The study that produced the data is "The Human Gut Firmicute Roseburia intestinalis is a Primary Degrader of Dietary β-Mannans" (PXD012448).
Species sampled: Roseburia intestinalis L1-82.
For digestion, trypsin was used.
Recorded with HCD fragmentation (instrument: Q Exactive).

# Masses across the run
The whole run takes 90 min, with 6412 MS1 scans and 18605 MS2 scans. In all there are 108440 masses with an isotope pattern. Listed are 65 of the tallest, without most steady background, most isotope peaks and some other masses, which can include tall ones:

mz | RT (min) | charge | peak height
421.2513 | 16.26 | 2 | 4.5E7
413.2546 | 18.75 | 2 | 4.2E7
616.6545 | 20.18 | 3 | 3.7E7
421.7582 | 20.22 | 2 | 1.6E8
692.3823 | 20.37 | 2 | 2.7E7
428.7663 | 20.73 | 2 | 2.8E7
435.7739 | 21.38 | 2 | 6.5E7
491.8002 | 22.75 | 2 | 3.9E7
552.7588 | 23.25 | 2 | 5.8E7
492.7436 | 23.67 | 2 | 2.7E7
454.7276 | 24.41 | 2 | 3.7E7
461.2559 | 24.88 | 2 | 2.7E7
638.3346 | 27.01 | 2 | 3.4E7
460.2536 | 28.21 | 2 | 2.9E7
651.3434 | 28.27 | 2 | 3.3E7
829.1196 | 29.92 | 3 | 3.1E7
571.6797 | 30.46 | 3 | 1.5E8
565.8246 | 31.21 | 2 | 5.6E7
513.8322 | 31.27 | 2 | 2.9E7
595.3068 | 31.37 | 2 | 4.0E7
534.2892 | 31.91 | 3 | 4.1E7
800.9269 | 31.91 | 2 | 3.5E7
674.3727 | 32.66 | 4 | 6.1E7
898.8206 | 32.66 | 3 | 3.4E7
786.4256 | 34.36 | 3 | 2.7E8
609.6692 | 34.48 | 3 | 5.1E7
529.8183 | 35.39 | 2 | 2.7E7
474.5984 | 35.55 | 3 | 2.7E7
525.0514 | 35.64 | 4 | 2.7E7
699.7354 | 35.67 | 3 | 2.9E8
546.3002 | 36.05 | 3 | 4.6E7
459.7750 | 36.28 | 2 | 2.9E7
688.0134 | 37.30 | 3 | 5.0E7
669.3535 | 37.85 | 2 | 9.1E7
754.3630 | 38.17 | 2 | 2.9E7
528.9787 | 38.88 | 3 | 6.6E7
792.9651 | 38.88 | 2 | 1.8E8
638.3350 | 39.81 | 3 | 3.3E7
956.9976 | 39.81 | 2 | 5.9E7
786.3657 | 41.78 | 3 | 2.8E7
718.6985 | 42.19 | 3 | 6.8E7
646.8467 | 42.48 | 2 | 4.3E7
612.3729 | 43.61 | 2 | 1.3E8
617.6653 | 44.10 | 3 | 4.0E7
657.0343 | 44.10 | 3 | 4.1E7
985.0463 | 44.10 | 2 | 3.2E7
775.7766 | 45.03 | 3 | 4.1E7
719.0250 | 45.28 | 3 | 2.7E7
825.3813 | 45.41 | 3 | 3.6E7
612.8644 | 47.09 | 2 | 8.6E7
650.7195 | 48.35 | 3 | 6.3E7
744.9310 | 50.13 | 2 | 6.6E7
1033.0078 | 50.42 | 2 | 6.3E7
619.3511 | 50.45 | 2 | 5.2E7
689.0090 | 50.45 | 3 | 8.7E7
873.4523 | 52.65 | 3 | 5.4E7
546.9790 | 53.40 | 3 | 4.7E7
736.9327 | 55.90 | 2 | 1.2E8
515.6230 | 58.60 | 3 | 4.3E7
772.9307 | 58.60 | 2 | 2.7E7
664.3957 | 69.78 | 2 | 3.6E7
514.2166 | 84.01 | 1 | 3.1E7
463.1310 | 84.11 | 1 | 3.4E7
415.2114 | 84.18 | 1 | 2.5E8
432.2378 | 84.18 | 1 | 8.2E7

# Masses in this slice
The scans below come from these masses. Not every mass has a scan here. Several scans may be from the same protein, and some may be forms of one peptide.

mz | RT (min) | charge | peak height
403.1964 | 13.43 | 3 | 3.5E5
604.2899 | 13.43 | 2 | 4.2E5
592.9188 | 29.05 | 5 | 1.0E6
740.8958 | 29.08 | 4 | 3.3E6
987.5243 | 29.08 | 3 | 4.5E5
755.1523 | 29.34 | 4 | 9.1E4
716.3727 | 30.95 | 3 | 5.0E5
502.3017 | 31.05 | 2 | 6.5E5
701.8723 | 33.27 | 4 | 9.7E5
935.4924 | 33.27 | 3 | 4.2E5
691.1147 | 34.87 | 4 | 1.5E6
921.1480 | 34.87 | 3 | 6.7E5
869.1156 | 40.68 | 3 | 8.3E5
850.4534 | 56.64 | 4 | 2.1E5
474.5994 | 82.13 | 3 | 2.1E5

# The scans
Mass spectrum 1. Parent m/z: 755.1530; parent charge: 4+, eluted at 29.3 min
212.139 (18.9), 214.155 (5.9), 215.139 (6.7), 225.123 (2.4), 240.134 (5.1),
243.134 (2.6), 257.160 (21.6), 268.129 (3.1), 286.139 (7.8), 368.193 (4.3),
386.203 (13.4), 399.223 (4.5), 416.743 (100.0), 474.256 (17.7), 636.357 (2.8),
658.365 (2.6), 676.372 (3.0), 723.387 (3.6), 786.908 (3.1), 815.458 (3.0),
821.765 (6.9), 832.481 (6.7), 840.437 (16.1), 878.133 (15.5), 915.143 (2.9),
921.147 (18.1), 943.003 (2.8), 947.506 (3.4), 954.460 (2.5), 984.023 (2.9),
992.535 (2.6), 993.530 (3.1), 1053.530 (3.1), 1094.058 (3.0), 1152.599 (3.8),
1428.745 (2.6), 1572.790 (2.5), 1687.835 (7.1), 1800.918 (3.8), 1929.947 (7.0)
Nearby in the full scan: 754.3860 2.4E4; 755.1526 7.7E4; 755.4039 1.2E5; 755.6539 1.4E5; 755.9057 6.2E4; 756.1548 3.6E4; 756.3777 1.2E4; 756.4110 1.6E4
First choice: AK(cam)ELGSDYIVVGRPITQADDPVAAYRR (prob. 0.20); or (cam)-AKELGSDYIVVGRPITQADDPVAAYRR (prob. 0.20); or other (prob. 0.60)
The site of the modification is ambiguous.
Marked peaks, taking the likeliest candidate:
- y5, 636.357
- y7, 832.481
- y7²⁺, 416.743
- y8, 947.506
- y8²⁺, 474.256
- y14²⁺, 786.908
- y18²⁺, 992.535
- y23³⁺, 840.437
- y24³⁺, 878.133
- y25³⁺, 921.147
- b2, 257.160
- b3, 386.203
- b13²⁺, 723.387
- b17²⁺, 943.003
- y7-NH3, 815.458
- y18-NH3²⁺, 984.023
- b2-NH3, 240.134
- b3-H2O, 368.193
- b13-NH3, 1428.745
- IT internal, 215.139
- EL-H2O internal, 225.123
- EL internal, 243.134
- PVAAYR internal, 658.365

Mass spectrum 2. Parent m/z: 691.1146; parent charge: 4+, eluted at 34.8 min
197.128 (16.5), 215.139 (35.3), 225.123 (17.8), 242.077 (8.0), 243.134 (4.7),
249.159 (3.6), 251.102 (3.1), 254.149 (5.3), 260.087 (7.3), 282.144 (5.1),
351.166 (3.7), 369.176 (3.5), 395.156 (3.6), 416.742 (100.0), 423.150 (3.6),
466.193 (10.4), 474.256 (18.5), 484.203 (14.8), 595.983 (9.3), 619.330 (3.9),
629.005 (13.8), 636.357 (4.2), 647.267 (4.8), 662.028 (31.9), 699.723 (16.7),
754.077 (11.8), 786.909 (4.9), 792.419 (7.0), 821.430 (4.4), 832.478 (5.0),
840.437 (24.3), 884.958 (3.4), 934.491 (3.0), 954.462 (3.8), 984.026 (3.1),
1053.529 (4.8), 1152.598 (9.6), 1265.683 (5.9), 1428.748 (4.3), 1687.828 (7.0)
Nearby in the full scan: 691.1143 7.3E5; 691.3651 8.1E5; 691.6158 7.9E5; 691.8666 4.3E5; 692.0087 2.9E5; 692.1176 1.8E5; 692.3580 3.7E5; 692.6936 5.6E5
First choice: ELGSDYIVVGRPITQADDPVAAYRR (prob. 0.99)
Marked peaks:
- y5, 636.357
- y7, 832.478
- y7²⁺, 416.742
- y8²⁺, 474.256
- y14²⁺, 786.909
- y16³⁺, 595.983
- y17³⁺, 629.005
- y18³⁺, 662.028
- y19³⁺, 699.723
- y20³⁺, 754.077
- y21³⁺, 792.419
- y22³⁺, 821.430
- y23³⁺, 840.437
- b2, 243.134
- y5-NH3, 619.330
- y16-NH3²⁺, 884.958
- y17-NH3²⁺, 934.491
- y18-NH3²⁺, 984.026
- b2-H2O, 225.123
- b3-H2O, 282.144
- b4-H2O, 369.176
- b5-H2O, 484.203
- b6-H2O, 647.267
- a2, 215.139
- PV internal, 197.128
- GSD-H2O internal, 242.077
- GSD internal, 260.087
- GSDY internal, 423.150

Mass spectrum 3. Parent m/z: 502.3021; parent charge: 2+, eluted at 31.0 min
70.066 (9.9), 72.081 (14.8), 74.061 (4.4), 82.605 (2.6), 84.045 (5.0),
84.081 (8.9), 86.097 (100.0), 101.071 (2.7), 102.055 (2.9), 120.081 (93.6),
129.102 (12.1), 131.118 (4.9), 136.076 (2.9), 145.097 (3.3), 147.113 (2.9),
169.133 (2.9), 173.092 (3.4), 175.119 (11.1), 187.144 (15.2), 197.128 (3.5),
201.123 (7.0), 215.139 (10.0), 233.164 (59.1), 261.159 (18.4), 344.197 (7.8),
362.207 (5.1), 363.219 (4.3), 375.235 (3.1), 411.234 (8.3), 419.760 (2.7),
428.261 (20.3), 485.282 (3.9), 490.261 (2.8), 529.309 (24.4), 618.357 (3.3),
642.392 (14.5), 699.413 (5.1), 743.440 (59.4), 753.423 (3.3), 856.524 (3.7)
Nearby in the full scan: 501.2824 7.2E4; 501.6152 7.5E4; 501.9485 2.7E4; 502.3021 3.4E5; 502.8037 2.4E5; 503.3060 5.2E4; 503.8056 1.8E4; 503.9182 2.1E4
First choice: FLTITPGVR (prob. 0.99)
Marked peaks:
- y1, 175.119
- y4, 428.261
- y5, 529.309
- y6, 642.392
- y7, 743.440
- y8, 856.524
- b2, 261.159
- b3, 362.207
- y4-NH3, 411.234
- y7-H2O²⁺, 363.219
- y8-H2O²⁺, 419.760
- b3-H2O, 344.197
- a2, 233.164
- LT-CO internal, 187.144
- LT-H2O internal, 197.128
- LT internal, 215.139
- imm(P), 70.066
- imm(V), 72.081
- imm(T), 74.061
- imm(L/I), 86.097
- imm(F), 120.081

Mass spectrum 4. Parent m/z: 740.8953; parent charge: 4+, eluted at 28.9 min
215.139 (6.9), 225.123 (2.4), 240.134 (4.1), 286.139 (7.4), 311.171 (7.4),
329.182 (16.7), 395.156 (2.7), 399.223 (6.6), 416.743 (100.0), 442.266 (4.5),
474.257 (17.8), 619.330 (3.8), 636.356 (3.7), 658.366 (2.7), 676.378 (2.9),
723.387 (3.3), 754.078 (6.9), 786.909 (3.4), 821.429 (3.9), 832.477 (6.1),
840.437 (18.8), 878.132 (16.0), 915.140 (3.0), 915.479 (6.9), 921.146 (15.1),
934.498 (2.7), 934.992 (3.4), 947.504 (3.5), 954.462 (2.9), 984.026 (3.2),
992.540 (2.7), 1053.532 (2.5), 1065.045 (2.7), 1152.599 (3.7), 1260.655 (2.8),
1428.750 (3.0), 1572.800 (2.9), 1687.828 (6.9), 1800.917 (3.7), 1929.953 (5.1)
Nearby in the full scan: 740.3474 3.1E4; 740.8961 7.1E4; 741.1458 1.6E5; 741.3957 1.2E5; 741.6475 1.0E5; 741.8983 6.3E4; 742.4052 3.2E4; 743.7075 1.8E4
Compared with scan 2, the neutral mass is about 199.12 Da heavier. Recurring here: that scan's y5, y7, y7²⁺, y8²⁺, y14²⁺, y20³⁺, y22³⁺ and y23³⁺. Shifted by that mass: that scan's b2 to 442.266 (b4 here).
First choice: AKELGSDYIVVGRPITQADDPVAAYRR (prob. 0.90)
Marked peaks:
- y5, 636.356
- y7, 832.477
- y7²⁺, 416.743
- y8, 947.504
- y8²⁺, 474.257
- y14, 1572.800
- y14²⁺, 786.909
- y18²⁺, 992.540
- y20³⁺, 754.078
- y22³⁺, 821.429
- y23³⁺, 840.437
- y24³⁺, 878.132
- y25³⁺, 921.146
- b3, 329.182
- b4, 442.266
- b20²⁺, 1065.045
- y5-NH3, 619.330
- y17-NH3²⁺, 934.498
- y18-NH3²⁺, 984.026
- b3-H2O, 311.171
- IT internal, 215.139
- PVAAYR internal, 658.366
- y17-NH3²⁺+i, 934.992

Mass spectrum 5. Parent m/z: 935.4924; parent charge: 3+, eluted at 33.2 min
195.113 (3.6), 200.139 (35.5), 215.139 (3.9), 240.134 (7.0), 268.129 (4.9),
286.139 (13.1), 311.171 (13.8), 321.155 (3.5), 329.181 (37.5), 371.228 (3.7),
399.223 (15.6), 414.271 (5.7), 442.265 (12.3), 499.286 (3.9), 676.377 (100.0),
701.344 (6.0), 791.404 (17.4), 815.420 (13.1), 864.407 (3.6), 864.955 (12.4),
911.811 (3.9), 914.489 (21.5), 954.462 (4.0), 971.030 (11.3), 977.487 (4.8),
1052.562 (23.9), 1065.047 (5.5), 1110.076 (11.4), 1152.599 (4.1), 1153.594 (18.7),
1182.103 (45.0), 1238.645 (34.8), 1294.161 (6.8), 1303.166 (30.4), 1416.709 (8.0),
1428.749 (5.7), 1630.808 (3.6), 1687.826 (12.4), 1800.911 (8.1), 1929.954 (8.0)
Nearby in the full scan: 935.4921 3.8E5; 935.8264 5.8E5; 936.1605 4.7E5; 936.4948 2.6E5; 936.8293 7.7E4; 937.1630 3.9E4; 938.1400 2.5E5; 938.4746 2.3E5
Against scan 4, the neutral mass is about 156.10 Da lighter. Shared peaks include scan 4's b3, b4 and b20²⁺. Moved by the same mass: that scan's y7 to 676.377 (y6 here), y8 to 791.404 (y7 here), y14 to 1416.709 (y13 here).
First choice: AKELGSDYIVVGRPITQADDPVAAYR (prob. 0.99)
Marked peaks:
- y6, 676.377
- y7, 791.404
- y13, 1416.709
- y15²⁺, 815.420
- y16²⁺, 864.955
- y18²⁺, 971.030
- y19²⁺, 1052.562
- y20²⁺, 1110.076
- y21²⁺, 1153.594
- y22²⁺, 1182.103
- y23²⁺, 1238.645
- y24²⁺, 1303.166
- y25³⁺, 911.811
- b2, 200.139
- b3, 329.181
- b4, 442.265
- b5, 499.286
- b7, 701.344
- b8, 864.407
- b9, 977.487
- b20²⁺, 1065.047
- y2-NH3, 321.155
- y24-H2O²⁺, 1294.161
- b3-H2O, 311.171
- a4, 414.271
- IT internal, 215.139
- KEL internal, 371.228

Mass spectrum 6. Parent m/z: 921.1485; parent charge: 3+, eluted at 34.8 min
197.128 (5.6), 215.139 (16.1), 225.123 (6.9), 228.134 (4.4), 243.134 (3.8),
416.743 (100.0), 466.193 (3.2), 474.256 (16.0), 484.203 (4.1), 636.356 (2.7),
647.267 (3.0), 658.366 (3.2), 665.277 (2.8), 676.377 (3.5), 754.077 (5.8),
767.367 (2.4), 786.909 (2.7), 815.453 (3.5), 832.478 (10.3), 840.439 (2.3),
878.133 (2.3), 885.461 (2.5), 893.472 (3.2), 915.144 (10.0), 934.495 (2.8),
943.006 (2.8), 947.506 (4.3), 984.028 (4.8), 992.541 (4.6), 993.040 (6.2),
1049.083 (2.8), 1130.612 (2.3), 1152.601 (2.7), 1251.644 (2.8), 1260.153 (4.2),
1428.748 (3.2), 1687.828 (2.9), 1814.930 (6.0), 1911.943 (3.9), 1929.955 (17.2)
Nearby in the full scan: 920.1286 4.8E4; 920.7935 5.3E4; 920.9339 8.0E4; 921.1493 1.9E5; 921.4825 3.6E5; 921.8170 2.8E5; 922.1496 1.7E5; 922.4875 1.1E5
Same neutral mass as scan 2, in a different charge state and at about the same time. Recurring here: that scan's b2, y5, y7, y7²⁺, y8²⁺, y14²⁺ and y23³⁺.
First choice: ELGSDYIVVGRPITQADDPVAAYRR (prob. 0.90)
Marked peaks:
- y5, 636.356
- y7, 832.478
- y7²⁺, 416.743
- y8, 947.506
- y8²⁺, 474.256
- y14²⁺, 786.909
- y16²⁺, 893.472
- y17²⁺, 943.006
- y18²⁺, 992.541
- y19²⁺, 1049.083
- y20²⁺, 1130.612
- y23²⁺, 1260.153
- y23³⁺, 840.439
- y24³⁺, 878.133
- b2, 243.134
- b6, 665.277
- b17, 1814.930
- b18, 1929.955
- y7-NH3, 815.453
- y17-NH3²⁺, 934.495
- y18-NH3²⁺, 984.028
- y23-NH3²⁺, 1251.644
- b2-H2O, 225.123
- b5-H2O, 484.203
- b6-H2O, 647.267
- b18-H2O, 1911.943
- a2, 215.139
- p-H2O³⁺, 915.144
- PV internal, 197.128
- PVAAYR internal, 658.366
- y18²⁺+i, 993.040

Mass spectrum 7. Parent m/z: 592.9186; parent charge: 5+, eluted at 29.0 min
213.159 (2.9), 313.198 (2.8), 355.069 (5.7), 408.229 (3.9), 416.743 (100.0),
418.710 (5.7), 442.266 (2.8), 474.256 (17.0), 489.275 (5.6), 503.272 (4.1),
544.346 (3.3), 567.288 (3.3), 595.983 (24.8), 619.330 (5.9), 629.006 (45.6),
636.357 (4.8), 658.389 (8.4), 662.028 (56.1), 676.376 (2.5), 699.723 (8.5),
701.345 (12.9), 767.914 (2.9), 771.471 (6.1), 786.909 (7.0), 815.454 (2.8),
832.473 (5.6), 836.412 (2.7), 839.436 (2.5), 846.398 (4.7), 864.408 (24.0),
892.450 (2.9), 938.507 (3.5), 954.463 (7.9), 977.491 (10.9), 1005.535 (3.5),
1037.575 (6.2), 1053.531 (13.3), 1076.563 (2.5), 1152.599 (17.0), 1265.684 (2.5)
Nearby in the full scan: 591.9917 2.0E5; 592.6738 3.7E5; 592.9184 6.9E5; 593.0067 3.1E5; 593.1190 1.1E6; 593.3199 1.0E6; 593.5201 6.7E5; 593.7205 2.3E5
The same neutral mass as scan 4, at another charge and at about the same time. The peaks in common include that scan's b4, y5, y7, y7²⁺, y8²⁺ and y14²⁺.
First choice: AKELGSDYIVVGRPITQADDPVAAYRR (prob. 0.90)
Marked peaks:
- y5, 636.357
- y7, 832.473
- y7²⁺, 416.743
- y8²⁺, 474.256
- y10²⁺, 567.288
- y14²⁺, 786.909
- y16³⁺, 595.983
- y17³⁺, 629.006
- y18³⁺, 662.028
- y19³⁺, 699.723
- b4, 442.266
- b7, 701.345
- b8, 864.408
- b9, 977.491
- b10, 1076.563
- y5-NH3, 619.330
- y7-NH3, 815.454
- y7-NH3²⁺, 408.229
- b8-H2O, 846.398
- a8, 836.412
- IV internal, 213.159
- VGR internal, 313.198

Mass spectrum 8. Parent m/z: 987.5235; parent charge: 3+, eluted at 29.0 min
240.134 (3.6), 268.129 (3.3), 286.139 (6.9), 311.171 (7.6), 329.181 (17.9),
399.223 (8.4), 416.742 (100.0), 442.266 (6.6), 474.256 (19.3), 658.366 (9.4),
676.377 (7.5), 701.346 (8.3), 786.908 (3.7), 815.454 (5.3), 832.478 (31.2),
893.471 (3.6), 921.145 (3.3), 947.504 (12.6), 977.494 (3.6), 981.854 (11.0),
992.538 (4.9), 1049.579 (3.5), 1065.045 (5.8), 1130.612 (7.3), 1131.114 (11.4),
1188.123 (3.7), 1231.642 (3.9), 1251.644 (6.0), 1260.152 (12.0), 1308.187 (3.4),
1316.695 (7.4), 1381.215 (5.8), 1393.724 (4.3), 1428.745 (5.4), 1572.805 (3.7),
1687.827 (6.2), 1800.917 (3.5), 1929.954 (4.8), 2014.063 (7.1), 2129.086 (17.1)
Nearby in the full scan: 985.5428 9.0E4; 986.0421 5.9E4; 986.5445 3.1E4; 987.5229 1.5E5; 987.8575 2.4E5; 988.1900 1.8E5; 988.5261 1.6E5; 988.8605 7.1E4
Same neutral mass as scan 4, in a different charge state and at about the same time. The peaks in common include that scan's y7, y7²⁺, y8, y8²⁺, y14, y14²⁺, y18²⁺ and y25³⁺.
First choice: AKELGSDYIVVGRPITQADDPVAAYRR (prob. 0.90)
Marked peaks:
- y7, 832.478
- y7²⁺, 416.742
- y8, 947.504
- y8²⁺, 474.256
- y14, 1572.805
- y14²⁺, 786.908
- y16²⁺, 893.471
- y18²⁺, 992.538
- y20²⁺, 1130.612
- y21²⁺, 1188.123
- y22²⁺, 1231.642
- y23²⁺, 1260.152
- y24²⁺, 1316.695
- y25²⁺, 1381.215
- y25³⁺, 921.145
- b3, 329.181
- b4, 442.266
- b7, 701.346
- b9, 977.494
- b19, 2014.063
- b20, 2129.086
- b20²⁺, 1065.045
- b26²⁺, 1393.724
- y7-NH3, 815.454
- y23-NH3²⁺, 1251.644
- y24-NH3²⁺, 1308.187
- b3-H2O, 311.171
- p-NH3³⁺, 981.854
- PVAAYR internal, 658.366
- y20²⁺+i, 1131.114

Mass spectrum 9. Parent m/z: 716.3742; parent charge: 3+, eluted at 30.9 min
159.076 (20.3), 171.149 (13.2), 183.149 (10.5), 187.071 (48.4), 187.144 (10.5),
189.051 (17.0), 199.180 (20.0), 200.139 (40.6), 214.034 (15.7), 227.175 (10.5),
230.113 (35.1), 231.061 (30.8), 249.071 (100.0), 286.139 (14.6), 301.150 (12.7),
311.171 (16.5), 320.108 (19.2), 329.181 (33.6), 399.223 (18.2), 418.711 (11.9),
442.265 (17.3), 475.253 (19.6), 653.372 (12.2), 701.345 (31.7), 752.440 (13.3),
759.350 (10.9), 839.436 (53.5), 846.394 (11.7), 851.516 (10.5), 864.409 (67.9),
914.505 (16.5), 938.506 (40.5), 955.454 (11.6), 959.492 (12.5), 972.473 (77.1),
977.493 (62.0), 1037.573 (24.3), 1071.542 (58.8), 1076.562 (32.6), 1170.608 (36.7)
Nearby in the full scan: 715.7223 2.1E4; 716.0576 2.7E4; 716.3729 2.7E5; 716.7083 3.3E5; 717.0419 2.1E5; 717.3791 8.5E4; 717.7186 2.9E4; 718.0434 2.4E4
Relative to scan 5, this peptide measures about 657.35 Da lighter. The peaks in common include that scan's b2, b3, b4, b7, b8 and b9. Shifted by that mass: that scan's y13 to 759.350 (y7 here).
First choice: AKELGSDYIVVGRPITQADD (prob. 0.99)
Marked peaks:
- y2, 249.071
- y3, 320.108
- y7, 759.350
- y9, 972.473
- y10, 1071.542
- y11, 1170.608
- b2, 200.139
- b3, 329.181
- b4, 442.265
- b7, 701.345
- b8, 864.409
- b9, 977.493
- b10, 1076.562
- b17²⁺, 914.505
- y2-H2O, 231.061
- y9-NH3, 955.454
- b3-H2O, 311.171
- b8-H2O, 846.394
- AD-CO internal, 159.076
- AD internal, 187.071
- TQ internal, 230.113
- TQA internal, 301.150

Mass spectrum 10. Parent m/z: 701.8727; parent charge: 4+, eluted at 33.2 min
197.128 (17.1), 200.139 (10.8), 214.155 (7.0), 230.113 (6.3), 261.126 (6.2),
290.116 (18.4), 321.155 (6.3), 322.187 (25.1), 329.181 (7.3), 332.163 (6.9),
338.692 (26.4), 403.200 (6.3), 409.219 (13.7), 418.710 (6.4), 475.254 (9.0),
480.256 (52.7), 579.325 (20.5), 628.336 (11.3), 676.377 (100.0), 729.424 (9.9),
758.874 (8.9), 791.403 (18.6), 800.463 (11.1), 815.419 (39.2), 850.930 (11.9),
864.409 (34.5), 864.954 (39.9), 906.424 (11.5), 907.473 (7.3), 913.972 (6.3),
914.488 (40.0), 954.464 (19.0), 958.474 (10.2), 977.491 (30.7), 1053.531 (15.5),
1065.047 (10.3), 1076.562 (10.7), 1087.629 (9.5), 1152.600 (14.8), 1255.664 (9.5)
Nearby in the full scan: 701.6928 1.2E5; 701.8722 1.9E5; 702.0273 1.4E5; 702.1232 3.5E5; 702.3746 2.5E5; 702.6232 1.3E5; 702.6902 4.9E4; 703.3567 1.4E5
The same neutral mass as scan 5, at another charge and at about the same time. Recurring here: scan 5's b3, b8, b9, b20²⁺, y6, y7, y15²⁺ and y16²⁺.
First choice: AKELGSDYIVVGRPITQADDPVAAYR (prob. 0.99)
Marked peaks:
- y3, 409.219
- y4, 480.256
- y5, 579.325
- y6, 676.377
- y6²⁺, 338.692
- y7, 791.403
- y8, 906.424
- y15²⁺, 815.419
- y16²⁺, 864.954
- b2, 200.139
- b3, 329.181
- b8, 864.409
- b9, 977.491
- b10, 1076.562
- b20²⁺, 1065.047
- y2-NH3, 321.155
- PV internal, 197.128
- TQ internal, 230.113
Probably mixed in: AAM(ox)LAIM(ox)NPDDKAGLEAALR, 3+, precursor 701.69. Ions: b3 290.116, b4 403.200, y7 729.424, y8 800.463, y12 1255.664

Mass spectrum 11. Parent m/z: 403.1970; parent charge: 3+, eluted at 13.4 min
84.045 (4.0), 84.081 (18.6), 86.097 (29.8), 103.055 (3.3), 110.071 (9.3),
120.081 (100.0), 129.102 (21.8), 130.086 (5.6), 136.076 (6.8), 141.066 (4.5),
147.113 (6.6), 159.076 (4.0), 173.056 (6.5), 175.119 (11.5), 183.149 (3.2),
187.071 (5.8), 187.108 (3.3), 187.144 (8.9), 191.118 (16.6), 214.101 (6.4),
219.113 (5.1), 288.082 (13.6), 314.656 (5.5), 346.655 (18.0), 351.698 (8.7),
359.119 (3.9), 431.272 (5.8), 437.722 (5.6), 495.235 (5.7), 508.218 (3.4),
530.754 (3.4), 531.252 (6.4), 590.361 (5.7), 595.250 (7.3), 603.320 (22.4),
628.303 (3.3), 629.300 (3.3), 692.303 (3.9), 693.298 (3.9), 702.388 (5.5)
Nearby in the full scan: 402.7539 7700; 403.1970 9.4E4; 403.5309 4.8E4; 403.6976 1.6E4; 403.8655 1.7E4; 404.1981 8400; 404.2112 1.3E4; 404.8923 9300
First choice: FADGDVGDQKR (prob. 0.99)
Marked peaks:
- y1, 175.119
- y3, 431.272
- y5, 603.320
- y6, 702.388
- y6²⁺, 351.698
- y8²⁺, 437.722
- y9²⁺, 495.235
- y10²⁺, 530.754
- b2, 219.113
- a2, 191.118
- AD-CO internal, 159.076
- DG internal, 173.056
- AD internal, 187.071
- DGD internal, 288.082
- ADGD internal, 359.119
- imm(Q-NH3), 84.045
- imm(K-NH3), 84.081
- imm(F), 120.081

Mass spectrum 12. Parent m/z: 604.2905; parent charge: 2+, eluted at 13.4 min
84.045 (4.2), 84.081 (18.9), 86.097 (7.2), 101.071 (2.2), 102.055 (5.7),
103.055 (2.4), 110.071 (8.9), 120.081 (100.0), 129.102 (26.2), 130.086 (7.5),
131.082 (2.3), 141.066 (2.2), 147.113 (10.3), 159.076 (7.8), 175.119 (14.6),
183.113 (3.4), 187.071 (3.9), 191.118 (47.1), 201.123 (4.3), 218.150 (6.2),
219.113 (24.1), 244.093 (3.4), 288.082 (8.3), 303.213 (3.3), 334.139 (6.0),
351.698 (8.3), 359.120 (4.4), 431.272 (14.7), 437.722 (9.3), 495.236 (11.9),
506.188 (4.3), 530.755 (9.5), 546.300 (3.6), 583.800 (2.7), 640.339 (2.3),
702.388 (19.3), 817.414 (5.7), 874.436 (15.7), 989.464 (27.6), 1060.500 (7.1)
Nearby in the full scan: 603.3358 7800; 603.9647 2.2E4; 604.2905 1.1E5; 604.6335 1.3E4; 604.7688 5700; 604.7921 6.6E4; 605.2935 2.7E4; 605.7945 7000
The same neutral mass as scan 11, at another charge and at about the same time. The peaks in common include scan 11's b2, y1, y3, y6, y6²⁺, y8²⁺, y9²⁺ and y10²⁺.
First choice: FADGDVGDQKR (prob. 0.99)
Marked peaks:
- y1, 175.119
- y2, 303.213
- y3, 431.272
- y4, 546.300
- y6, 702.388
- y6²⁺, 351.698
- y7, 817.414
- y8, 874.436
- y8²⁺, 437.722
- y9, 989.464
- y9²⁺, 495.236
- y10, 1060.500
- y10²⁺, 530.755
- b2, 219.113
- b3, 334.139
- b5, 506.188
- a2, 191.118
- AD-CO internal, 159.076
- AD internal, 187.071
- DQ internal, 244.093
- DGD internal, 288.082
- ADGD internal, 359.120
- imm(Q-NH3), 84.045
- imm(K-NH3), 84.081
- imm(Q), 101.071
- imm(F), 120.081

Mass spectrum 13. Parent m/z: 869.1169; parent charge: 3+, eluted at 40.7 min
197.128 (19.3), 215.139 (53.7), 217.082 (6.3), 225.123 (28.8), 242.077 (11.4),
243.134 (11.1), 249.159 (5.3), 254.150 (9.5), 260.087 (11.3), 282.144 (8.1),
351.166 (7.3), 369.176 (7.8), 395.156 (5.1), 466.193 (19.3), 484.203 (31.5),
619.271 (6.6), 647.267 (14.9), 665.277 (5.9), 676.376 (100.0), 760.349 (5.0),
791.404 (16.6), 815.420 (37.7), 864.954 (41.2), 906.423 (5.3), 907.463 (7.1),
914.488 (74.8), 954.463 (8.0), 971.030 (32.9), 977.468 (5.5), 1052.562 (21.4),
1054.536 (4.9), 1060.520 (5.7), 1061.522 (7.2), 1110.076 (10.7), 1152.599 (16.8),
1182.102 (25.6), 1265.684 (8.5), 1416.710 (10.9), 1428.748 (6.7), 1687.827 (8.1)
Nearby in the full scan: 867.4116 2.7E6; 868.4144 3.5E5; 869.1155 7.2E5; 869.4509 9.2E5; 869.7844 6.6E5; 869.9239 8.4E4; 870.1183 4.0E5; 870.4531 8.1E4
Compared with scan 6, the neutral mass is about 156.09 Da lighter. Recurring here: scan 6's b2 and b6. Moved by the same mass, divided by the ion's charge: scan 6's y7 to 676.376 (y6 here), y8 to 791.404 (y7 here), y16²⁺ to 815.420 (y15²⁺ here), y17²⁺ to 864.954 (y16²⁺ here), y18²⁺ to 914.488 (y17²⁺ here).
First choice: ELGSDYIVVGRPITQADDPVAAYR (prob. 0.99)
Marked peaks:
- y6, 676.376
- y7, 791.404
- y8, 906.423
- y9, 977.468
- y13, 1416.710
- y15²⁺, 815.420
- y16²⁺, 864.954
- y17²⁺, 914.488
- y18²⁺, 971.030
- y19²⁺, 1052.562
- y20²⁺, 1110.076
- y22²⁺, 1182.102
- b2, 243.134
- b6, 665.277
- b2-H2O, 225.123
- b3-H2O, 282.144
- b4-H2O, 369.176
- b5-H2O, 484.203
- b6-H2O, 647.267
- b7-H2O, 760.349
- b20-H2O²⁺, 1054.536
- a2, 215.139
- PV internal, 197.128
- GSD-H2O internal, 242.077
- GSD internal, 260.087

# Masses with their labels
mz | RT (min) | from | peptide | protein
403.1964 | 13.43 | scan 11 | FADGDVGDQKR | pyrF
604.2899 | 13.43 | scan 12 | FADGDVGDQKR | pyrF
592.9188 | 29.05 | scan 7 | AKELGSDYIVVGRPITQADDPVAAYRR | pyrF
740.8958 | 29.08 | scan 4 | AKELGSDYIVVGRPITQADDPVAAYRR | pyrF
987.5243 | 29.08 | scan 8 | AKELGSDYIVVGRPITQADDPVAAYRR | pyrF
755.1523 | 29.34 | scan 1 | AK(cam)ELGSDYIVVGRPITQADDPVAAYRR (only a guess) | pyrF, if the peptide is right
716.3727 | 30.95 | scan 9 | AKELGSDYIVVGRPITQADD | pyrF
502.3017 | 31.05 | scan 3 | FLTITPGVR | pyrF
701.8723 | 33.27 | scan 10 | AKELGSDYIVVGRPITQADDPVAAYR | pyrF
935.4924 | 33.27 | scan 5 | AKELGSDYIVVGRPITQADDPVAAYR | pyrF
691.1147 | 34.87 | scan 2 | ELGSDYIVVGRPITQADDPVAAYRR | pyrF
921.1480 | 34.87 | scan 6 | ELGSDYIVVGRPITQADDPVAAYRR | pyrF
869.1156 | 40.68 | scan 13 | ELGSDYIVVGRPITQADDPVAAYR | pyrF
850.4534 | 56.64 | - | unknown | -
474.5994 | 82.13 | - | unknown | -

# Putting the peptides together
- Scans 2, 3, 4, 5, 6, 7, 8, 9, 10, 11, 12 and 13: 7 peptides of Orotidine 5'-phosphate decarboxylase (pyrF, C7GD17). These scans cover residues 173-192 and 199-225 of its 232 residues. Scan 1 may belong here too.